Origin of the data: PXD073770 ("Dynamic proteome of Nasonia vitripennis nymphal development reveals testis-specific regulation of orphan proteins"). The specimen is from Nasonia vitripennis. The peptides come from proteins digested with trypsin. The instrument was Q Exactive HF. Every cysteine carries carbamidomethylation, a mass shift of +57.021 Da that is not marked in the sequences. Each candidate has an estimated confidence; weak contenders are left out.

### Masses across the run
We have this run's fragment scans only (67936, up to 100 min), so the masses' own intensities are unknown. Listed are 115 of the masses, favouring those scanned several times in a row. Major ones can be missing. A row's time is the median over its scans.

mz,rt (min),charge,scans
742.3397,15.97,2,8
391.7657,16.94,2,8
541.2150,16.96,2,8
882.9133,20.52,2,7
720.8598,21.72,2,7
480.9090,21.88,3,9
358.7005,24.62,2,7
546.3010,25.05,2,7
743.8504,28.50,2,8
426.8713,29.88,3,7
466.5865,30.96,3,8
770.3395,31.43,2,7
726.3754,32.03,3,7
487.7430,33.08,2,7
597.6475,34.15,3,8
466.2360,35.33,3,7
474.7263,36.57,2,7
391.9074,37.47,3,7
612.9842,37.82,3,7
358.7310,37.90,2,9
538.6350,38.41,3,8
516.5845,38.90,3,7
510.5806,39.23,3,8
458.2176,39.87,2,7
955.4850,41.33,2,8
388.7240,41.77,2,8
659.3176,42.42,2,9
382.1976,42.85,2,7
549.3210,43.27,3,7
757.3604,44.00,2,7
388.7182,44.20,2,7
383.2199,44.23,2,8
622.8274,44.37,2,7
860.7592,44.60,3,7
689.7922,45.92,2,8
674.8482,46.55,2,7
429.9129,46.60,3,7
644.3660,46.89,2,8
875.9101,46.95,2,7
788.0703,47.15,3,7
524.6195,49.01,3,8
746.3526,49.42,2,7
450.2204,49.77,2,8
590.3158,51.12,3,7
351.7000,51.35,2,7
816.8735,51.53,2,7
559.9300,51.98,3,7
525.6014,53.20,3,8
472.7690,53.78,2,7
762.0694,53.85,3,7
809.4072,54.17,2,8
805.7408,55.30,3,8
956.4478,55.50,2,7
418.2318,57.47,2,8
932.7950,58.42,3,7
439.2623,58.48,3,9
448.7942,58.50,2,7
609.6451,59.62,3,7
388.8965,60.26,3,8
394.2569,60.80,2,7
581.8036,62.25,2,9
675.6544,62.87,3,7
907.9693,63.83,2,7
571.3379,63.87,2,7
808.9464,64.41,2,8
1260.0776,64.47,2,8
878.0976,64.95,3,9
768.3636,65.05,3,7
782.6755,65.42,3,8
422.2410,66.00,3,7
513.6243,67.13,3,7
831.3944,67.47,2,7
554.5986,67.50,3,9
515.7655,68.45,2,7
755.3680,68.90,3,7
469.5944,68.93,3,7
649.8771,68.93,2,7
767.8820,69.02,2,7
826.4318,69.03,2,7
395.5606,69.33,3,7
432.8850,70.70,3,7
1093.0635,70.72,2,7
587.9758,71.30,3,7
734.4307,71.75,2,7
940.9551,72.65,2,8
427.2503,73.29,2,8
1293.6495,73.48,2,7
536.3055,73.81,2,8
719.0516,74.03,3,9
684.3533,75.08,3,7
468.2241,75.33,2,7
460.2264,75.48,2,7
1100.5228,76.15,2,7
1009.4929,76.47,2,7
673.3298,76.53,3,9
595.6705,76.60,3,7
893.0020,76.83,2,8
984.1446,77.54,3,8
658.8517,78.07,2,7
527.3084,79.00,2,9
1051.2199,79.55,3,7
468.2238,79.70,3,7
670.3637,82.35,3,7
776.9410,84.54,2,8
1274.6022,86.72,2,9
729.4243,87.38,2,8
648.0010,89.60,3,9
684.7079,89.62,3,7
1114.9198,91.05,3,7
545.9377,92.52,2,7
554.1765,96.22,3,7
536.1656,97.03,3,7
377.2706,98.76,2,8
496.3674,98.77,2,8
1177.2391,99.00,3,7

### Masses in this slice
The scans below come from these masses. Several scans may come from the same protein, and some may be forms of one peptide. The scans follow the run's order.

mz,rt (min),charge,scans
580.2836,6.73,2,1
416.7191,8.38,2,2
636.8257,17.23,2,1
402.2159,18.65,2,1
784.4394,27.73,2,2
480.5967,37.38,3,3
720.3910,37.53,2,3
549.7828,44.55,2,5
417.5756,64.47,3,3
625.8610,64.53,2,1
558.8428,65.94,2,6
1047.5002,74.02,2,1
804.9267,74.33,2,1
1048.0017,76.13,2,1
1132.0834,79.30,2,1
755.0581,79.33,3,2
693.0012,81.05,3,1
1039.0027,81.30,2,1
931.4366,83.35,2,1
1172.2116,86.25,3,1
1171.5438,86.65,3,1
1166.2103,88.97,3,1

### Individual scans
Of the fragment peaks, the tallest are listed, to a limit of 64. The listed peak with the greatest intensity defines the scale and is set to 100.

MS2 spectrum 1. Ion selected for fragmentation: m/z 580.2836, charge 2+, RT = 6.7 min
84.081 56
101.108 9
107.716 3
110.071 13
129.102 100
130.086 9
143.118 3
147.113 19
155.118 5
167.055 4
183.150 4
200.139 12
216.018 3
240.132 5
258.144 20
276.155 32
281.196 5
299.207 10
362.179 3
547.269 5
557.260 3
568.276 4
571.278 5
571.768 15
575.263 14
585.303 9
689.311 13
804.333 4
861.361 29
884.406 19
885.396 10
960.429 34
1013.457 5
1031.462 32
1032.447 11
Peak identities: 147.113 (y1), 276.155 (y2), 575.263 (y5), 689.311 (y6), 804.333 (y7), 861.361 (y8), 960.429 (y9), 1031.462 (y10), 200.139 (b2), 299.207 (b3), 585.303 (b6), 884.406 (b9), 1013.457 (b10), 129.102 (y1-H2O), 130.086 (y1-NH3), 258.144 (y2-H2O), 557.260 (y5-H2O), 281.196 (b3-H2O), 568.276 (b6-NH3), 101.108 (a1), 571.278 (parent-H2O++), 571.768 (parent-NH3++), 84.081 (imm K-NH3)
Proposed peptides: {"KAVGDNPSDEK": "99%"}
From: Citrate synthase (A0A7M7QBU2)

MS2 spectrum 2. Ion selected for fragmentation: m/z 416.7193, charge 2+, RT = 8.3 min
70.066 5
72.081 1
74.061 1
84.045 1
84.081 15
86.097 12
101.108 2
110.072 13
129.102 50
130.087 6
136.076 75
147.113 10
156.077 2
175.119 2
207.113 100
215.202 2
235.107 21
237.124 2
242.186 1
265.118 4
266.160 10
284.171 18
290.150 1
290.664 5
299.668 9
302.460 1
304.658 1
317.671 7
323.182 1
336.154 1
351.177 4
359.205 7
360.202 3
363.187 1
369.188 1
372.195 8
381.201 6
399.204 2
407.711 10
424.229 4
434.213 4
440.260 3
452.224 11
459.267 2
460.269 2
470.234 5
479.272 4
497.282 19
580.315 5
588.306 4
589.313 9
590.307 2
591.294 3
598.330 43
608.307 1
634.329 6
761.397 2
Peak identities: 147.113 (y1), 284.171 (y2), 440.260 (y4), 497.282 (y5), 598.330 (y6), 299.668 (y6++), 761.397 (y7), 381.201 (y7++), 235.107 (b2), 336.154 (b3), 129.102 (y1-H2O), 130.087 (y1-NH3), 266.160 (y2-H2O), 580.315 (y6-H2O), 290.664 (y6-H2O++), 372.195 (y7-H2O++), 207.113 (a2), 407.711 (parent-H2O++), 237.124 (int YT-CO), 265.118 (int YT), 351.177 (int GGVH), 72.081 (imm V), 74.061 (imm T), 84.081 (imm K-NH3), 101.108 (imm K), 110.072 (imm H), 136.076 (imm Y)
Proposed peptides: {"AYTGGVHK": "99%"}
From: Citrate synthase (A0A7M7QBU2)

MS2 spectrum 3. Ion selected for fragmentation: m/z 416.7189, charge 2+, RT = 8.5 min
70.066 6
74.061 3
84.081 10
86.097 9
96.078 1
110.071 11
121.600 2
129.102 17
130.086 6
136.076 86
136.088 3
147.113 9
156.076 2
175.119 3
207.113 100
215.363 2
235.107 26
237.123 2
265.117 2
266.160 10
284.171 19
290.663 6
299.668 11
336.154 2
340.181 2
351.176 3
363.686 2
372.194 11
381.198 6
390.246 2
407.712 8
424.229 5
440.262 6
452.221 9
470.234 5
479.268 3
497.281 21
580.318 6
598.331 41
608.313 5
Same precursor as scan 2 and at about the same time. Shared peaks include scan 2's b3, y1, y2, y4, y5, y6, y6++ and y7++.
Peak identities: 147.113 (y1), 284.171 (y2), 440.262 (y4), 497.281 (y5), 598.331 (y6), 299.668 (y6++), 381.198 (y7++), 235.107 (b2), 336.154 (b3), 129.102 (y1-H2O), 130.086 (y1-NH3), 266.160 (y2-H2O), 580.318 (y6-H2O), 290.663 (y6-H2O++), 372.194 (y7-H2O++), 207.113 (a2), 407.712 (parent-H2O++), 237.123 (int YT-CO), 265.117 (int YT), 351.176 (int GGVH), 74.061 (imm T), 84.081 (imm K-NH3), 110.071 (imm H), 136.076 (imm Y)
Proposed peptides: {"AYTGGVHK": "99%"}
From: Citrate synthase (A0A7M7QBU2)

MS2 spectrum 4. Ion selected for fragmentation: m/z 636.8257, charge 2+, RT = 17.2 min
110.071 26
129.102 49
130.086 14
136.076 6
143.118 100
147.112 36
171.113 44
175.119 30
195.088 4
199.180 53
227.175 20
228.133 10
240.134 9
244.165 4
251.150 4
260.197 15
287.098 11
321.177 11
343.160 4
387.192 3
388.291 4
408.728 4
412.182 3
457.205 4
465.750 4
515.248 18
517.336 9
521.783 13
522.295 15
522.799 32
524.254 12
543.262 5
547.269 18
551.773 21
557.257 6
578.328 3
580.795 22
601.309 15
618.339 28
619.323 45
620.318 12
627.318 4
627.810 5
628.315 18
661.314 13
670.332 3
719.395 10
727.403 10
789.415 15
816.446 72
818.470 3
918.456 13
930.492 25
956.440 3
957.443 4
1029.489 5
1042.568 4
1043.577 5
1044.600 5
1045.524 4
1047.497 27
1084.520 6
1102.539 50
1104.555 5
Peak identities: 147.112 (y1), 260.197 (y2), 388.291 (y3), 517.336 (y4), 719.395 (y6), 816.446 (y7), 408.728 (y7++), 930.492 (y8), 465.750 (y8++), 1045.524 (y9), 1102.539 (y10), 551.773 (y10++), 601.309 (y11++), 171.113 (b2), 228.133 (b3), 343.160 (b4), 457.205 (b5), 129.102 (y1-H2O), 130.086 (y1-NH3), 1084.520 (y10-H2O), 543.262 (y10-NH3++), 143.118 (a2), 628.315 (parent-NH3++), 287.098 (int GDN), 557.257 (int PSDEK)
Proposed peptides: {"AVGDNPSDEKLK": "99%"}
From: Citrate synthase (A0A7M7QBU2)

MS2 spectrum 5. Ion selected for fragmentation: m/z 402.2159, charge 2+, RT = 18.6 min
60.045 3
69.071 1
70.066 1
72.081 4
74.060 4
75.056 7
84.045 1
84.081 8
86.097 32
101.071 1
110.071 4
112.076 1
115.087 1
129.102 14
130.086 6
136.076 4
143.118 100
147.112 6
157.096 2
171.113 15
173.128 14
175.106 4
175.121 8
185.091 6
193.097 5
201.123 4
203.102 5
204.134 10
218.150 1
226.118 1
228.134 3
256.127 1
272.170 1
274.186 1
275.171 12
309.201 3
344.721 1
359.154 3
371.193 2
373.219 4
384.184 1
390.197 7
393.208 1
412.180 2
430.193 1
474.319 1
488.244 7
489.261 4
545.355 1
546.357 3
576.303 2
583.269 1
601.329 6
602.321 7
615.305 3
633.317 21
Peak identities: 147.112 (y1), 204.134 (y2), 275.171 (y3), 390.197 (y4), 489.261 (y5), 576.303 (y6), 633.317 (y7), 171.113 (b2), 228.134 (b3), 129.102 (y1-H2O), 130.086 (y1-NH3), 615.305 (y7-H2O), 143.118 (a2), 393.208 (parent-H2O++), 359.154 (int GSVD), 60.045 (imm S), 72.081 (imm V), 84.081 (imm K-NH3), 86.097 (imm L/I)
Proposed peptides: {"GIGSVDAGK": "99%"}
From: Citrate synthase (A0A7M7QBU2)

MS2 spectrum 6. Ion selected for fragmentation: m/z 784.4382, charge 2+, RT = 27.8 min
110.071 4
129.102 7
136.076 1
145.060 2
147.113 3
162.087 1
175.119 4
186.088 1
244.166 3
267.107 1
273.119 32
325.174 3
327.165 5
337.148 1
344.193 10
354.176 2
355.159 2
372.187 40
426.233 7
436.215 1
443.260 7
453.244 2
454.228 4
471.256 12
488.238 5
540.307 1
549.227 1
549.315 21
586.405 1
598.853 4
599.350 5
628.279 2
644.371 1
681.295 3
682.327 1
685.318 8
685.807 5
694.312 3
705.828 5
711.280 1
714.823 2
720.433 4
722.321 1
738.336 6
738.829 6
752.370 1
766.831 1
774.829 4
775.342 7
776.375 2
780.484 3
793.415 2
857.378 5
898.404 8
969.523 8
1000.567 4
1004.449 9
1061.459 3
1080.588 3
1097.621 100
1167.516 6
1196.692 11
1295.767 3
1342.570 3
Peak identities: 147.113 (y1), 586.405 (y5), 780.484 (y7), 1000.567 (y9), 1097.621 (y10), 549.315 (y10++), 1196.692 (y11), 598.853 (y11++), 1295.767 (y12), 145.060 (b2), 273.119 (b3), 372.187 (b4), 471.256 (b5), 129.102 (y1-H2O), 1080.588 (y10-NH3), 354.176 (b4-H2O), 355.159 (b4-NH3), 453.244 (b5-H2O), 454.228 (b5-NH3), 344.193 (a4), 443.260 (a5), 186.088 (int GQ), 110.071 (imm H), 136.076 (imm Y), 599.350 (y11++ isotope)
Proposed peptides: {"SGQVVPGYGHAVLRK": "99%"}
From: Citrate synthase (A0A7M7QBU2)

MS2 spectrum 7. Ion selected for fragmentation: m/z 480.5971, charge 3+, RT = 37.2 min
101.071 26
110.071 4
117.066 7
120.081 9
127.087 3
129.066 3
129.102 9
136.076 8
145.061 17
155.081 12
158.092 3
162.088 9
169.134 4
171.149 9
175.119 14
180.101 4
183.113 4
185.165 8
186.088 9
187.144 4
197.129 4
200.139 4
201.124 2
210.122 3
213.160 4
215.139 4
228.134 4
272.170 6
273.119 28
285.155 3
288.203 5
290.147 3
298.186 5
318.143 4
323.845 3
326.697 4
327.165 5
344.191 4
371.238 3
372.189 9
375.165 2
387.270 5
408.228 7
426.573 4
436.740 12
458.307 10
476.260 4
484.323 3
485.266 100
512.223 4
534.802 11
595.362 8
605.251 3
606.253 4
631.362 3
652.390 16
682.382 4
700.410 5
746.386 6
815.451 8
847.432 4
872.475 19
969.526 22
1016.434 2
Compared with scan 6, this peptide measures about 128.09 Da lighter. Shared peaks include scan 6's b2, b3 and b4. Shifted by that mass, divided by the ion's charge: scan 6's y5 to 458.307 (y4 here), y7 to 652.390 (y6 here), y9 to 872.475 (y8 here), y10 to 969.526 (y9 here), y10++ to 485.266 (y9++ here).
Peak identities: 175.119 (y1), 288.203 (y2), 387.270 (y3), 458.307 (y4), 595.362 (y5), 298.186 (y5++), 652.390 (y6), 326.697 (y6++), 815.451 (y7), 408.228 (y7++), 872.475 (y8), 436.740 (y8++), 969.526 (y9), 485.266 (y9++), 534.802 (y10++), 145.061 (b2), 273.119 (b3), 372.189 (b4), 158.092 (y1-NH3), 117.066 (a2), 344.191 (a4), 127.087 (int PG-CO), 155.081 (int PG), 169.134 (int VP-CO), 185.165 (int VL-CO), 186.088 (int GQ), 197.129 (int VP), 200.139 (int QV-CO), 213.160 (int VL), 228.134 (int QV), 285.155 (int GQV), 318.143 (int PGY), 375.165 (int PGYG), 512.223 (int PGYGH), 101.071 (imm Q), 110.071 (imm H), 136.076 (imm Y)
Proposed peptides: {"SGQVVPGYGHAVLR": "99%"}
From: Citrate synthase (A0A7M7QBU2)
Further peaks fit a co-eluting peptide: LTDM(ox)IVPR, charge 2, m/z 480.76; its peaks: 215.139 (b2), 272.170 (y2), 371.238 (y3), 484.323 (y4), 631.362 (y5), 746.386 (y6), 847.432 (y7)

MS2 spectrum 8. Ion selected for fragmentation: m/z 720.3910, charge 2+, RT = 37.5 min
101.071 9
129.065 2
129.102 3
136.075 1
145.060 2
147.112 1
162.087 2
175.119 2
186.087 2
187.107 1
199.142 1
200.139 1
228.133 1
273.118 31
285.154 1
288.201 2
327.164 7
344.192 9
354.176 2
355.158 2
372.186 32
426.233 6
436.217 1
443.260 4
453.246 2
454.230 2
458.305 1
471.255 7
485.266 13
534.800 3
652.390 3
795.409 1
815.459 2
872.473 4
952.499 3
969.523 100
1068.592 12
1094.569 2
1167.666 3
The same neutral mass as scan 7, in a different charge state and at about the same time. The peaks in common include that scan's y1, y2, y4, y6, y8, y9, y9++ and y10++.
Peak identities: 175.119 (y1), 288.201 (y2), 458.305 (y4), 652.390 (y6), 872.473 (y8), 969.523 (y9), 485.266 (y9++), 1068.592 (y10), 534.800 (y10++), 1167.666 (y11), 145.060 (b2), 273.118 (b3), 372.186 (b4), 471.255 (b5), 952.499 (y9-NH3), 354.176 (b4-H2O), 355.158 (b4-NH3), 453.246 (b5-H2O), 454.230 (b5-NH3), 344.192 (a4), 443.260 (a5), 186.087 (int GQ), 199.142 (int VV), 200.139 (int QV-CO), 228.133 (int QV), 285.154 (int GQV), 101.071 (imm Q), 136.075 (imm Y)
Proposed peptides: {"SGQVVPGYGHAVLR": "99%"}
From: Citrate synthase (A0A7M7QBU2)

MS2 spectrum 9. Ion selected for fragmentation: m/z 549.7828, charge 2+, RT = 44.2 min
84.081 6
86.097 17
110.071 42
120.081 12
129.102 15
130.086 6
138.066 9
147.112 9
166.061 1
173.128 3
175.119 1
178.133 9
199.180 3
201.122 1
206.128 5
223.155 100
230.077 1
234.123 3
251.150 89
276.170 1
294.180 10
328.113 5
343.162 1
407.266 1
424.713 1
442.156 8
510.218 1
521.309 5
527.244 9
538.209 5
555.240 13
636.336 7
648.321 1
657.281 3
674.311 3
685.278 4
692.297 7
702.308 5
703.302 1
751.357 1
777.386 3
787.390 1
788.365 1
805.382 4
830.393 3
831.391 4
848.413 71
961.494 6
Peak identities: 147.112 (y1), 294.180 (y2), 407.266 (y3), 521.309 (y4), 636.336 (y5), 751.357 (y6), 848.413 (y7), 424.713 (y7++), 961.494 (y8), 251.150 (b2), 692.297 (b6), 805.382 (b7), 129.102 (y1-H2O), 130.086 (y1-NH3), 276.170 (y2-H2O), 830.393 (y7-H2O), 831.391 (y7-NH3), 788.365 (b7-NH3), 223.155 (a2), 777.386 (a7), 230.077 (int DN), 328.113 (int PDD), 343.162 (int DNL), 442.156 (int PDDN), 555.240 (int PDDNL), 702.308 (int PDDNLF), 84.081 (imm K-NH3), 86.097 (imm L/I), 110.071 (imm H), 120.081 (imm F)
Proposed peptides: {"HLPDDNLFK": "99%"}
From: Citrate synthase (A0A7M7QBU2)

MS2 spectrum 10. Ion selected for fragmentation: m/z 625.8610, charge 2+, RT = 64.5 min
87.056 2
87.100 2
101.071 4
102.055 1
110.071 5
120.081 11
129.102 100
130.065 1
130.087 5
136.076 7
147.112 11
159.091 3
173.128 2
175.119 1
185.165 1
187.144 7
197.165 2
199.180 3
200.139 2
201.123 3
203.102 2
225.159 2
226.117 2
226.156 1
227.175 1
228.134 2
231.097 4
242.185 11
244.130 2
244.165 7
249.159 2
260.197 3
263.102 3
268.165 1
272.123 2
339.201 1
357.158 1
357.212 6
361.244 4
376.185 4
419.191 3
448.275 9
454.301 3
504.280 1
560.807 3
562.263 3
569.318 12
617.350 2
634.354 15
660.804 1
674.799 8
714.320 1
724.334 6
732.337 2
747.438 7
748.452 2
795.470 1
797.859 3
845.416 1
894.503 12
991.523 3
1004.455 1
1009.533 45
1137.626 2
Peak identities: 147.112 (y1), 260.197 (y2), 361.244 (y3), 448.275 (y4), 634.354 (y5), 747.438 (y6), 894.503 (y7), 1009.533 (y8), 1137.626 (y9), 569.318 (y9++), 242.185 (b2), 357.212 (b3), 504.280 (b4), 991.523 (b8), 129.102 (y1-H2O), 130.087 (y1-NH3), 560.807 (y9-NH3++), 225.159 (b2-NH3), 339.201 (b3-H2O), 617.350 (parent-NH3++), 244.130 (int KD), 263.102 (int DF), 376.185 (int DFI), 562.263 (int DFIW), 120.081 (imm F), 159.091 (imm W)
Proposed peptides: {"LKDFIWSTLK": "99%"}
From: Citrate synthase (A0A7M7QBU2)

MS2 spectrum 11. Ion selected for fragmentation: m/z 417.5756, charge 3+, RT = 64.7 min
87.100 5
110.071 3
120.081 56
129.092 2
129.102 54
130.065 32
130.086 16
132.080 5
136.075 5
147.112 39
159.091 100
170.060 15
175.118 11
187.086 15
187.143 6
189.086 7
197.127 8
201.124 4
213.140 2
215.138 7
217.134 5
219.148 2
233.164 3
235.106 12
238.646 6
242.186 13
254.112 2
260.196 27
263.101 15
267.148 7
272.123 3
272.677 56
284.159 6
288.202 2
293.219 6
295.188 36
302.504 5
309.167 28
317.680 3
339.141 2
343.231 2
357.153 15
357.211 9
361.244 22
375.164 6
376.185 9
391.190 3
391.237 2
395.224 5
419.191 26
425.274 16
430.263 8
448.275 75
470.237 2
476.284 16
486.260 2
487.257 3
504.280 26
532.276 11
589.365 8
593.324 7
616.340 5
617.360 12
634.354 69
The same neutral mass as scan 10, at another charge and at about the same time. The peaks in common include that scan's b2, b3, b4, y1, y2, y3, y4 and y5.
Peak identities: 147.112 (y1), 260.196 (y2), 361.244 (y3), 448.275 (y4), 634.354 (y5), 317.680 (y5++), 242.186 (b2), 357.211 (b3), 504.280 (b4), 617.360 (b5), 129.102 (y1-H2O), 130.086 (y1-NH3), 343.231 (y3-H2O), 430.263 (y4-H2O), 616.340 (y5-H2O), 309.167 (y5-NH3++), 487.257 (b4-NH3), 476.284 (a4), 589.365 (a5), 187.143 (int TL-CO), 189.086 (int ST), 197.127 (int TL-H2O), 215.138 (int TL), 235.106 (int DF-CO), 263.101 (int DF), 357.153 (int WST-H2O), 375.164 (int WST), 376.185 (int DFI), 120.081 (imm F), 159.091 (imm W)
Proposed peptides: {"LKDFIWSTLK": "99%"}
From: Citrate synthase (A0A7M7QBU2)

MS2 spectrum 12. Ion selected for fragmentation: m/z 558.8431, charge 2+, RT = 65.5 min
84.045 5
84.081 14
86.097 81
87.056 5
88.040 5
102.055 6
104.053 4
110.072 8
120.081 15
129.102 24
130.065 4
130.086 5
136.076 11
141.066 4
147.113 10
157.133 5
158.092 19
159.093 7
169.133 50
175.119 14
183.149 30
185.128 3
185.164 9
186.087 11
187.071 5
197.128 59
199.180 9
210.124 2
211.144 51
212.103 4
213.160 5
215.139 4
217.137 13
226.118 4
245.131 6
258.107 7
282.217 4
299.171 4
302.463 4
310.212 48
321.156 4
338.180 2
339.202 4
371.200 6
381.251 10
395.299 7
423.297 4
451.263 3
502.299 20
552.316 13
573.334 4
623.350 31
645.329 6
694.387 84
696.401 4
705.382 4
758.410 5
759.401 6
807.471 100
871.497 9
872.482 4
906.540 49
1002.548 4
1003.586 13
Peak identities: 175.119 (y1), 338.180 (y2), 451.263 (y3), 552.316 (y4), 623.350 (y5), 694.387 (y6), 807.471 (y7), 906.540 (y8), 1003.586 (y9), 502.299 (y9++), 211.144 (b2), 310.212 (b3), 423.297 (b4), 158.092 (y1-NH3), 321.156 (y2-NH3), 183.149 (a2), 282.217 (a3), 395.299 (a4), 157.133 (int IA-CO), 169.133 (int PV-CO), 185.128 (int IA), 185.164 (int VI-CO), 197.128 (int PV), 213.160 (int VI), 215.139 (int TI), 381.251 (int PVIA), 86.097 (imm L/I), 136.076 (imm Y)
Proposed peptides: {"LPVIAATIYR": "99%"}
From: Citrate synthase (A0A7M7QBU2)

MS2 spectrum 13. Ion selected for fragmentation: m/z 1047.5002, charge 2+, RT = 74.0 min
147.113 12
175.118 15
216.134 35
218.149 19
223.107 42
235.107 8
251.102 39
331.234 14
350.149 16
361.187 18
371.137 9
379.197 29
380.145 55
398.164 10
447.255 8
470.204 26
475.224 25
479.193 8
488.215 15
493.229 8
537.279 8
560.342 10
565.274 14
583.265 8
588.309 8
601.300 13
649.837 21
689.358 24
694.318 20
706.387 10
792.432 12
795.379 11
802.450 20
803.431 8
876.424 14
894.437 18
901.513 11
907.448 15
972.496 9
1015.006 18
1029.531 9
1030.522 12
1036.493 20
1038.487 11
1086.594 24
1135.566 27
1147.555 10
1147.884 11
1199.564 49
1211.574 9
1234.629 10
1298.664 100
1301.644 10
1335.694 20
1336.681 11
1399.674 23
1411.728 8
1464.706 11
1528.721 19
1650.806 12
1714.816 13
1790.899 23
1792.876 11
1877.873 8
Peak identities: 147.113 (y1), 218.149 (y2), 331.234 (y3), 792.432 (y7), 907.448 (y8), 1036.493 (y9), 1199.564 (y10), 1399.674 (y12), 1528.721 (y13), 1714.816 (y14), 1877.873 (y15), 216.134 (b2), 379.197 (b3), 565.274 (b4), 694.318 (b5), 795.379 (b6), 894.437 (b7), 972.496 (y9-CH4SO), 1135.566 (y10-CH4SO), 1234.629 (y11-CH4SO), 1650.806 (y14-CH4SO), 361.187 (b3-H2O), 876.424 (b7-H2O), 537.279 (a4), 1038.487 (parent-NH3++), 479.193 (int YWE), 493.229 (int ETVY)
Proposed peptides: {"SKYWETVYEDSM(ox)NLIAK isolated at M+1": "99%"}
From: Citrate synthase (A0A7M7QBU2)

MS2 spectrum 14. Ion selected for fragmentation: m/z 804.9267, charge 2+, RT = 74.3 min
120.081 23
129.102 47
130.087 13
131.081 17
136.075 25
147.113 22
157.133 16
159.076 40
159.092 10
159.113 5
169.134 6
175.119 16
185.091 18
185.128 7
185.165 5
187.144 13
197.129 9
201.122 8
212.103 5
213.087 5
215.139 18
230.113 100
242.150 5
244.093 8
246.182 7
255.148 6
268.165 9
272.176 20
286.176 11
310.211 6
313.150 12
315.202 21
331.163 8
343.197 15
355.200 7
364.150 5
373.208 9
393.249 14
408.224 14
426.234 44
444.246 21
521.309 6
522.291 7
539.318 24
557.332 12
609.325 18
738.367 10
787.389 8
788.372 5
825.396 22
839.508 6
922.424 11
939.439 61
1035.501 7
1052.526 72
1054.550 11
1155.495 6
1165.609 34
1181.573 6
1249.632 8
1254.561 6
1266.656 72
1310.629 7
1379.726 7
Peak identities: 147.113 (y1), 246.182 (y2), 393.249 (y3), 522.291 (y4), 609.325 (y5), 738.367 (y6), 825.396 (y7), 939.439 (y8), 1052.526 (y9), 1165.609 (y10), 1266.656 (y11), 159.076 (b2), 230.113 (b3), 343.197 (b4), 444.246 (b5), 557.332 (b6), 129.102 (y1-H2O), 130.087 (y1-NH3), 1035.501 (y9-NH3), 1249.632 (y11-NH3), 212.103 (b3-H2O), 426.234 (b5-H2O), 539.318 (b6-H2O), 131.081 (a2), 315.202 (a4), 157.133 (int AI-CO), 185.128 (int AI), 187.144 (int IT-CO), 197.129 (int IT-H2O), 215.139 (int IT), 268.165 (int AIT-H2O), 286.176 (int AIT), 364.150 (int SEF), 120.081 (imm F)
Proposed peptides: {"SAAITLLNSESEFVK": "99%"}
From: Citrate synthase (A0A7M7QBU2)

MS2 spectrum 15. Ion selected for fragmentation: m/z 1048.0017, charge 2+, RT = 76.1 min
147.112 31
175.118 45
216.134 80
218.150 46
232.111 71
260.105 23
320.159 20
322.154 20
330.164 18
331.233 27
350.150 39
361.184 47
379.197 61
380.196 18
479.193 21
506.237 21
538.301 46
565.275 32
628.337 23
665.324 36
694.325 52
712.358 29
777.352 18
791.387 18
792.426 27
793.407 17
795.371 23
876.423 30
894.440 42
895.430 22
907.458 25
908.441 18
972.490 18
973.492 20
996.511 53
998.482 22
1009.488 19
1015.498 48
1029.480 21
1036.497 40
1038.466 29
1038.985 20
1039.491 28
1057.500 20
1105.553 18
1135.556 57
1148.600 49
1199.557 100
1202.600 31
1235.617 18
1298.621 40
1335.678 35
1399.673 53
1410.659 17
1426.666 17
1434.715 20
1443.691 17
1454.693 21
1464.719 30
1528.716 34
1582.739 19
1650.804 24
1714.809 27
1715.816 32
Peak identities: 147.112 (y1), 218.150 (y2), 331.233 (y3), 792.426 (y7), 907.458 (y8), 1036.497 (y9), 1199.557 (y10), 1298.621 (y11), 1399.673 (y12), 1528.716 (y13), 1714.809 (y14), 216.134 (b2), 379.197 (b3), 565.275 (b4), 694.325 (b5), 795.371 (b6), 894.440 (b7), 1057.500 (b8), 1135.556 (y10-CH4SO), 1335.678 (y12-CH4SO), 1464.719 (y13-CH4SO), 1650.804 (y14-CH4SO), 361.184 (b3-H2O), 777.352 (b6-H2O), 876.423 (b7-H2O), 1039.491 (b8-H2O), 322.154 (int YW-CO), 330.164 (int ETV), 350.150 (int YW), 479.193 (int YWE), 1715.816 (y14 isotope)
Proposed peptides: {"SKYWETVYEDSM(ox)NLIAK isolated at M+2": "99%"}
From: Citrate synthase (A0A7M7QBU2)

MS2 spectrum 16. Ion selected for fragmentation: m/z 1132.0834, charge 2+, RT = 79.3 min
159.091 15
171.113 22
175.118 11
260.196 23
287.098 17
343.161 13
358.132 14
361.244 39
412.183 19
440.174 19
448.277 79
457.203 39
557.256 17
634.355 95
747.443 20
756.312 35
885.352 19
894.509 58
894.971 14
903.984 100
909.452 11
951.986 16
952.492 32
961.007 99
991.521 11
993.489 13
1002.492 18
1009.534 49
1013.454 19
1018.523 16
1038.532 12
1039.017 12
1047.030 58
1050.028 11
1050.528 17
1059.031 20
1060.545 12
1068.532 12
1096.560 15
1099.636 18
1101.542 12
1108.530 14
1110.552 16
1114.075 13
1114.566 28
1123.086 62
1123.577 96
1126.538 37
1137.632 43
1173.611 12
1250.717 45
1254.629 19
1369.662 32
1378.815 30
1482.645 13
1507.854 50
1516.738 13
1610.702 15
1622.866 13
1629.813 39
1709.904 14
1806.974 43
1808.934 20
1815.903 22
Relative to scan 4, this peptide measures about 990.52 Da heavier. Shared peaks include that scan's b2, b4, b5 and y2. Shifted by that mass: that scan's y1 to 1137.632 (y9 here), y3 to 1378.815 (y11 here), y4 to 1507.854 (y12 here), y6 to 1709.904 (y14 here), y7 to 1806.974 (y15 here).
Peak identities: 260.196 (y2), 361.244 (y3), 448.277 (y4), 634.355 (y5), 747.443 (y6), 894.509 (y7), 1009.534 (y8), 1137.632 (y9), 1250.717 (y10), 1378.815 (y11), 1507.854 (y12), 1622.866 (y13), 1709.904 (y14), 1806.974 (y15), 903.984 (y15++), 961.007 (y16++), 1018.523 (y17++), 1047.030 (y18++), 1096.560 (y19++), 171.113 (b2), 343.161 (b4), 457.203 (b5), 756.312 (b8), 885.352 (b9), 1013.454 (b10), 1126.538 (b11), 1254.629 (b12), 1369.662 (b13), 1516.738 (b14), 1629.813 (b15), 1815.903 (b16), 1002.492 (b18++), 1059.031 (b19++), 991.521 (y8-H2O), 894.971 (y15-H2O++), 952.492 (y16-NH3++), 440.174 (b5-NH3), 1108.530 (b11-H2O), 993.489 (b18-H2O++), 1050.028 (b19-H2O++), 1050.528 (b19-NH3++), 1123.086 (parent-H2O++), 1123.577 (parent-NH3++), 287.098 (int GDN), 557.256 (int PSDEK), 159.091 (imm W)
Proposed peptides: {"AVGDNPSDEKLKDFIWSTLK": "99%"}
From: Citrate synthase (A0A7M7QBU2)

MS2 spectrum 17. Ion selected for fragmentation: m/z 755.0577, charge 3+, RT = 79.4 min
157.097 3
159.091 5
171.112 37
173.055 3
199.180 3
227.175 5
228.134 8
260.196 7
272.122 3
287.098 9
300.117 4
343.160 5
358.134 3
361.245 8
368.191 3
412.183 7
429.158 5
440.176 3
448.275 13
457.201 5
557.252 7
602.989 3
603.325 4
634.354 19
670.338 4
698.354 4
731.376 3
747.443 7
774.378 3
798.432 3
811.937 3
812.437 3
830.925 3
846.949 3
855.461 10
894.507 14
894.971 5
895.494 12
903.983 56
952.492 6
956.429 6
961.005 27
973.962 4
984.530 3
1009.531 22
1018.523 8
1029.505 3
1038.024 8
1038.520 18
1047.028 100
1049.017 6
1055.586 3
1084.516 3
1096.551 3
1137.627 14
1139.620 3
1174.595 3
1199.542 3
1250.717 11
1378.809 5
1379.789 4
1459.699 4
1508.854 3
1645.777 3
Same neutral mass as scan 16, at another charge and at about the same time. Recurring here: that scan's y8, y9, y10, y11, y15++, y16++, y17++ and y18++.
Peak identities: 260.196 (y2), 361.245 (y3), 448.275 (y4), 634.354 (y5), 747.443 (y6), 894.507 (y7), 1009.531 (y8), 1137.627 (y9), 1250.717 (y10), 1378.809 (y11), 811.937 (y13++), 855.461 (y14++), 903.983 (y15++), 961.005 (y16++), 1018.523 (y17++), 1047.028 (y18++), 698.354 (y18+++), 731.376 (y19+++), 171.112 (b2), 228.134 (b3), 343.160 (b4), 457.201 (b5), 846.949 (y14-NH3++), 894.971 (y15-H2O++), 952.492 (y16-NH3++), 1038.024 (y18-H2O++), 1038.520 (y18-NH3++), 440.176 (b5-NH3), 157.097 (int VG), 173.055 (int GD), 272.122 (int VGD), 287.098 (int GDN), 300.117 (int PSD), 429.158 (int PSDE), 557.252 (int PSDEK), 670.338 (int PSDEKL), 159.091 (imm W), 812.437 (y13++ isotope)
Proposed peptides: {"AVGDNPSDEKLKDFIWSTLK": "99%"}
From: Citrate synthase (A0A7M7QBU2)

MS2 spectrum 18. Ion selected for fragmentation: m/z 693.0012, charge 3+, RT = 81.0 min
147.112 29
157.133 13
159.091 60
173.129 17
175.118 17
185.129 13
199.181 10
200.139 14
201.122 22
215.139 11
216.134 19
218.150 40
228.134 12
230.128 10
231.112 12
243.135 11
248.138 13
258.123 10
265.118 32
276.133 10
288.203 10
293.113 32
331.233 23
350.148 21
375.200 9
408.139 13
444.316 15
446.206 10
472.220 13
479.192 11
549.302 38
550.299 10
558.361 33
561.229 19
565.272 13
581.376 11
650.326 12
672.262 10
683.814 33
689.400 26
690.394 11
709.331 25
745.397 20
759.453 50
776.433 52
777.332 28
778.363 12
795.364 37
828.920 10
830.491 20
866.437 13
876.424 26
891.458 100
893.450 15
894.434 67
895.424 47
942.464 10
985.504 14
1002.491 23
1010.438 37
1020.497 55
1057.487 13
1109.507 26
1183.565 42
Peak identities: 147.112 (y1), 218.150 (y2), 331.233 (y3), 444.316 (y4), 558.361 (y5), 689.400 (y6), 776.433 (y7), 891.458 (y8), 1020.497 (y9), 1183.565 (y10), 216.134 (b2), 565.272 (b4), 795.364 (b6), 894.434 (b7), 1057.487 (b8), 200.139 (y2-H2O), 201.122 (y2-NH3), 1002.491 (y9-H2O), 876.424 (b7-H2O), 866.437 (a7), 157.133 (int IA-CO), 185.129 (int IA), 228.134 (int NL), 265.118 (int YE-CO), 293.113 (int YE), 350.148 (int YW), 408.139 (int YED), 446.206 (int SMNL), 479.192 (int YWE), 159.091 (imm W)
Proposed peptides: {"SKYWETVYEDSMNLIAK": "99%"}
From: Citrate synthase (A0A7M7QBU2)

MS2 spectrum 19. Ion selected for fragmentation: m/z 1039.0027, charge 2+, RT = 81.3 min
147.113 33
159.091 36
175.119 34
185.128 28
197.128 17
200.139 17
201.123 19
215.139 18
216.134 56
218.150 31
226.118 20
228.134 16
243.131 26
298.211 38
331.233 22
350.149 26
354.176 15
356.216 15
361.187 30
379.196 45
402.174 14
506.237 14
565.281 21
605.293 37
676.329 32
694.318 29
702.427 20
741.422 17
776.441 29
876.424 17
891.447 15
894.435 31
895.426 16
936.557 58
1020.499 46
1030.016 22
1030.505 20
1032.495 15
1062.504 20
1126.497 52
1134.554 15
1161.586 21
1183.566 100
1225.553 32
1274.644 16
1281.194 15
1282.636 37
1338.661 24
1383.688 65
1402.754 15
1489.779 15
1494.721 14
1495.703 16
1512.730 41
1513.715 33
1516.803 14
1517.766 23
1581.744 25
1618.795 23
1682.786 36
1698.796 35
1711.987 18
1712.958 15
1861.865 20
The same neutral mass as scan 18, in a different charge state and at about the same time. The peaks in common include that scan's b4, b7, y1, y2, y3, y7, y9 and y10.
Peak identities: 147.113 (y1), 218.150 (y2), 331.233 (y3), 776.441 (y7), 1020.499 (y9), 1183.566 (y10), 1282.636 (y11), 1383.688 (y12), 1512.730 (y13), 1698.796 (y14), 1861.865 (y15), 216.134 (b2), 379.196 (b3), 565.281 (b4), 694.318 (b5), 894.435 (b7), 200.139 (y2-H2O), 201.123 (y2-NH3), 1494.721 (y13-H2O), 1495.703 (y13-NH3), 361.187 (b3-H2O), 876.424 (b7-H2O), 185.128 (int IA), 228.134 (int NL), 298.211 (int LIA), 350.149 (int YW), 159.091 (imm W)
Proposed peptides: {"SKYWETVYEDSMNLIAK": "99%"}
From: Citrate synthase (A0A7M7QBU2)

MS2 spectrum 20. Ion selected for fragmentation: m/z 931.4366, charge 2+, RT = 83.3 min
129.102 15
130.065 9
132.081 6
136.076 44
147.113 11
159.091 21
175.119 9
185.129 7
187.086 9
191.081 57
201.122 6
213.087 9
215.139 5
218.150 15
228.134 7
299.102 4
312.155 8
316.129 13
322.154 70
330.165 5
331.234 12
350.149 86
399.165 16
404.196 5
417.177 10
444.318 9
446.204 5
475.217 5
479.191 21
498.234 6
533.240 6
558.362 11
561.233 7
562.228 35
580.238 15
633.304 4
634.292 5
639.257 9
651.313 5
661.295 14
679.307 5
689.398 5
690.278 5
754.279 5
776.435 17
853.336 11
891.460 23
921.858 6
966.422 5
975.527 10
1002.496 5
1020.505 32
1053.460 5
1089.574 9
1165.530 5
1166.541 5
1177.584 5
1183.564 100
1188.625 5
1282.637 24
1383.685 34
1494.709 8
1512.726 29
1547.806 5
Against scan 18, the neutral mass is about 215.12 Da lighter. The peaks in common include scan 18's y3, y4, y5, y6, y7, y8, y9 and y10. Moved by the same mass: that scan's b4 to 350.149 (b2 here), b6 to 580.238 (b4 here), b7 to 679.307 (b5 here).
Peak identities: 147.113 (y1), 218.150 (y2), 331.234 (y3), 444.318 (y4), 558.362 (y5), 689.398 (y6), 776.435 (y7), 891.460 (y8), 1020.505 (y9), 1183.564 (y10), 1282.637 (y11), 1383.685 (y12), 1512.726 (y13), 350.149 (b2), 479.191 (b3), 580.238 (b4), 679.307 (b5), 129.102 (y1-H2O), 201.122 (y2-NH3), 1002.496 (y9-H2O), 1166.541 (y10-NH3), 633.304 (y11-NH3++), 1494.709 (y13-H2O), 562.228 (b4-H2O), 661.295 (b5-H2O), 322.154 (a2), 651.313 (a5), 185.129 (int IA), 228.134 (int NL), 312.155 (int ETV-H2O), 316.129 (int WE), 330.165 (int ETV), 399.165 (int WET-H2O), 417.177 (int WET), 446.204 (int SMNL), 136.076 (imm Y), 159.091 (imm W)
Proposed peptides: {"YWETVYEDSMNLIAK": "99%"}
From: Citrate synthase (A0A7M7QBU2)

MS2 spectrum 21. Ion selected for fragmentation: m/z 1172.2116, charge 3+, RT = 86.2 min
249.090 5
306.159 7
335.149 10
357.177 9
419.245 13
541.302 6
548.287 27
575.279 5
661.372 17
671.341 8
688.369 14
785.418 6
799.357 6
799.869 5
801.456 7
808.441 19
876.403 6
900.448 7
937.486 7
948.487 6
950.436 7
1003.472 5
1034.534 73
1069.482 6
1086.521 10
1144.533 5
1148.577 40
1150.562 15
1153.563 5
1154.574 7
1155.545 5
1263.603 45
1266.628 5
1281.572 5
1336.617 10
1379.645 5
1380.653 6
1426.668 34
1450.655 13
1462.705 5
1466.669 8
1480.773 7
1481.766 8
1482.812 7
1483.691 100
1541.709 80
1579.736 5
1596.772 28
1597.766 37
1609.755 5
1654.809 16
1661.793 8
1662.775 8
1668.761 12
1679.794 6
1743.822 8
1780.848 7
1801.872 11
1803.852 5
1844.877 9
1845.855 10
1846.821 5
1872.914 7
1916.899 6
Peak identities: 306.159 (y2), 419.245 (y3), 548.287 (y4), 661.372 (y5), 808.441 (y6), 937.486 (y7), 1034.534 (y8), 1148.577 (y9), 1263.603 (y10), 1426.668 (y11), 1483.691 (y12), 1596.772 (y13), 1743.822 (y14), 1844.877 (y15), 785.418 (b9), 900.448 (b10), 1086.521 (b11), 1336.617 (b13), 1450.655 (b14), 799.357 (b15++), 1668.761 (b16), 1466.669 (y12-NH3), 1780.848 (y15-CH4SO), 1541.709 (y26-NH3++), 1662.775 (y29-H2O++), 1069.482 (b11-NH3), 1155.545 (b12-H2O), 1579.736 (b15-H2O), 876.403 (b17-H2O++), 249.090 (int TM(ox)), 1597.766 (y13 isotope)
Proposed peptides: {"GIGSVDAGKDWSYNFATM(ox)LGYDNPEFIELMR isolated at M+2": "99%"}
From: Citrate synthase (A0A7M7QBU2)

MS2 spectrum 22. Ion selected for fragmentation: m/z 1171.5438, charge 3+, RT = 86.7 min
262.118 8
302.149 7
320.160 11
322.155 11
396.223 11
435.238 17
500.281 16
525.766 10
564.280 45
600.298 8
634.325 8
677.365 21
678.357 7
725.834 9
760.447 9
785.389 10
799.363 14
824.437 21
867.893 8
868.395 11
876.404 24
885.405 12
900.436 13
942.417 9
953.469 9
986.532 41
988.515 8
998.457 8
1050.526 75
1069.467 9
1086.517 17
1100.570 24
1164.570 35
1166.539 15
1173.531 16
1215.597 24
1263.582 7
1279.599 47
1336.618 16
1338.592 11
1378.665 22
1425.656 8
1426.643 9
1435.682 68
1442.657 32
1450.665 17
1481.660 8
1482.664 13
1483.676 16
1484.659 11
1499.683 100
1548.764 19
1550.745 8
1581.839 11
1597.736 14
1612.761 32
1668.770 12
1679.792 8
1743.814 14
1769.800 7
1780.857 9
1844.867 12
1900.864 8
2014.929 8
Peak identities: 322.155 (y2), 435.238 (y3), 564.280 (y4), 677.365 (y5), 824.437 (y6), 953.469 (y7), 1050.526 (y8), 525.766 (y8++), 1164.570 (y9), 1279.599 (y10), 1442.657 (y11), 1499.683 (y12), 1612.761 (y13), 1743.814 (y14), 1844.867 (y15), 600.298 (b7), 900.436 (b10), 1086.517 (b11), 1173.531 (b12), 1336.618 (b13), 1450.665 (b14), 725.834 (b14++), 1597.736 (b15), 799.363 (b15++), 1668.770 (b16), 1769.800 (b17), 885.405 (b17++), 1900.864 (b18), 500.281 (y4-CH4SO), 986.532 (y8-CH4SO), 1100.570 (y9-CH4SO), 1215.597 (y10-CH4SO), 1378.665 (y11-CH4SO), 1425.656 (y11-NH3), 1435.682 (y12-CH4SO), 1481.660 (y12-H2O), 1482.664 (y12-NH3), 1548.764 (y13-CH4SO), 1780.857 (y15-CH4SO), 1483.676 (y25-H2O++), 396.223 (b5-H2O), 876.404 (b17-H2O++), 942.417 (b18-NH3++), 998.457 (b19-H2O++), 262.118 (int NF), 302.149 (int FAT-H2O), 320.160 (int FAT)
Proposed peptides: {"GIGSVDAGKDWSYNFATMLGYDNPEFIELM(ox)R": "99%"}
From: Citrate synthase (A0A7M7QBU2)

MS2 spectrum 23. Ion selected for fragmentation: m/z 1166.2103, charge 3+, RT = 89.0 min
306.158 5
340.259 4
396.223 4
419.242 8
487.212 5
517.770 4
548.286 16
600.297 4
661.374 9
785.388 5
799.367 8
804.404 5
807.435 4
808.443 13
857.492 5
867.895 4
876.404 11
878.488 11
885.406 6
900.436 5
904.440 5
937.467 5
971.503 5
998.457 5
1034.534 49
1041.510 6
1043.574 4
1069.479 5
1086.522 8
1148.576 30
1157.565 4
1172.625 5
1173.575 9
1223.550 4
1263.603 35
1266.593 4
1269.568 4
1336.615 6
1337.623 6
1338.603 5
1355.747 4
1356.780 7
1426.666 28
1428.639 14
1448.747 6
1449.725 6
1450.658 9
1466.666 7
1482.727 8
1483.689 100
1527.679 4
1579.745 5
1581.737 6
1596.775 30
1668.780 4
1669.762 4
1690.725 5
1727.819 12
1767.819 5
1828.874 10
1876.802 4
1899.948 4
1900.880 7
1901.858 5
Relative to scan 22, the neutral mass is about 16.00 Da lighter. Recurring here: that scan's b10, b11, b13, b14, b15++, b16, b17++ and b18. Moved by the same mass: scan 22's y2 to 306.158, y3 to 419.242, y4 to 548.286, y5 to 661.374, y6 to 808.443.
Peak identities: 306.158 (y2), 419.242 (y3), 548.286 (y4), 661.374 (y5), 808.443 (y6), 937.467 (y7), 1034.534 (y8), 517.770 (y8++), 1148.576 (y9), 1263.603 (y10), 1426.666 (y11), 1483.689 (y12), 1596.775 (y13), 1727.819 (y14), 1828.874 (y15), 600.297 (b7), 900.436 (b10), 1086.522 (b11), 1336.615 (b13), 1450.658 (b14), 799.367 (b15++), 1668.780 (b16), 885.406 (b17++), 1900.880 (b18), 1466.666 (y12-NH3), 396.223 (b5-H2O), 1069.479 (b11-NH3), 876.404 (b17-H2O++), 998.457 (b19-H2O++), 1223.550 (b23-NH3++), 1337.623 (b13 isotope)
Proposed peptides: {"GIGSVDAGKDWSYNFATMLGYDNPEFIELMR": "99%"}
From: Citrate synthase (A0A7M7QBU2)

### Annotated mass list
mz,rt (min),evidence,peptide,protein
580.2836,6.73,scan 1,KAVGDNPSDEK,Citrate synthase (A0A7M7QBU2)
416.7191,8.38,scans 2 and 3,AYTGGVHK,Citrate synthase (A0A7M7QBU2)
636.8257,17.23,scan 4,AVGDNPSDEKLK,Citrate synthase (A0A7M7QBU2)
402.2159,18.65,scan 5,GIGSVDAGK,Citrate synthase (A0A7M7QBU2)
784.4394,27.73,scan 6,SGQVVPGYGHAVLRK,Citrate synthase (A0A7M7QBU2)
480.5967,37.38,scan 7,SGQVVPGYGHAVLR,Citrate synthase (A0A7M7QBU2)
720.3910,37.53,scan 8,SGQVVPGYGHAVLR,Citrate synthase (A0A7M7QBU2)
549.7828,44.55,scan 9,HLPDDNLFK,Citrate synthase (A0A7M7QBU2)
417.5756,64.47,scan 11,LKDFIWSTLK,Citrate synthase (A0A7M7QBU2)
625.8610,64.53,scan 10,LKDFIWSTLK,Citrate synthase (A0A7M7QBU2)
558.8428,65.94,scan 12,LPVIAATIYR,Citrate synthase (A0A7M7QBU2)
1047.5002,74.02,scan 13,SKYWETVYEDSM(ox)NLIAK isolated at M+1,Citrate synthase (A0A7M7QBU2)
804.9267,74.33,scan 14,SAAITLLNSESEFVK,Citrate synthase (A0A7M7QBU2)
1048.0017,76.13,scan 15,SKYWETVYEDSM(ox)NLIAK isolated at M+2,Citrate synthase (A0A7M7QBU2)
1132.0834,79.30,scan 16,AVGDNPSDEKLKDFIWSTLK,Citrate synthase (A0A7M7QBU2)
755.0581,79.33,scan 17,AVGDNPSDEKLKDFIWSTLK,Citrate synthase (A0A7M7QBU2)
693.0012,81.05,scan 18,SKYWETVYEDSMNLIAK,Citrate synthase (A0A7M7QBU2)
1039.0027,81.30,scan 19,SKYWETVYEDSMNLIAK,Citrate synthase (A0A7M7QBU2)
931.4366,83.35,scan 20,YWETVYEDSMNLIAK,Citrate synthase (A0A7M7QBU2)
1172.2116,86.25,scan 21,GIGSVDAGKDWSYNFATM(ox)LGYDNPEFIELMR isolated at M+2,Citrate synthase (A0A7M7QBU2)
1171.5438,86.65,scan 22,GIGSVDAGKDWSYNFATMLGYDNPEFIELM(ox)R,Citrate synthase (A0A7M7QBU2)
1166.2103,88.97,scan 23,GIGSVDAGKDWSYNFATMLGYDNPEFIELMR,Citrate synthase (A0A7M7QBU2)

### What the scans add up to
- Scans 1, 2, 3, 4, 5, 6, 7, 8, 9, 10, 11, 12, 13, 14, 15, 16, 17, 18, 19, 20, 21, 22 and 23: 14 peptides of Citrate synthase (A0A7M7QBU2). These scans cover residues 168-217, 225-255, 316-351 and 366-374 of its 463 residues.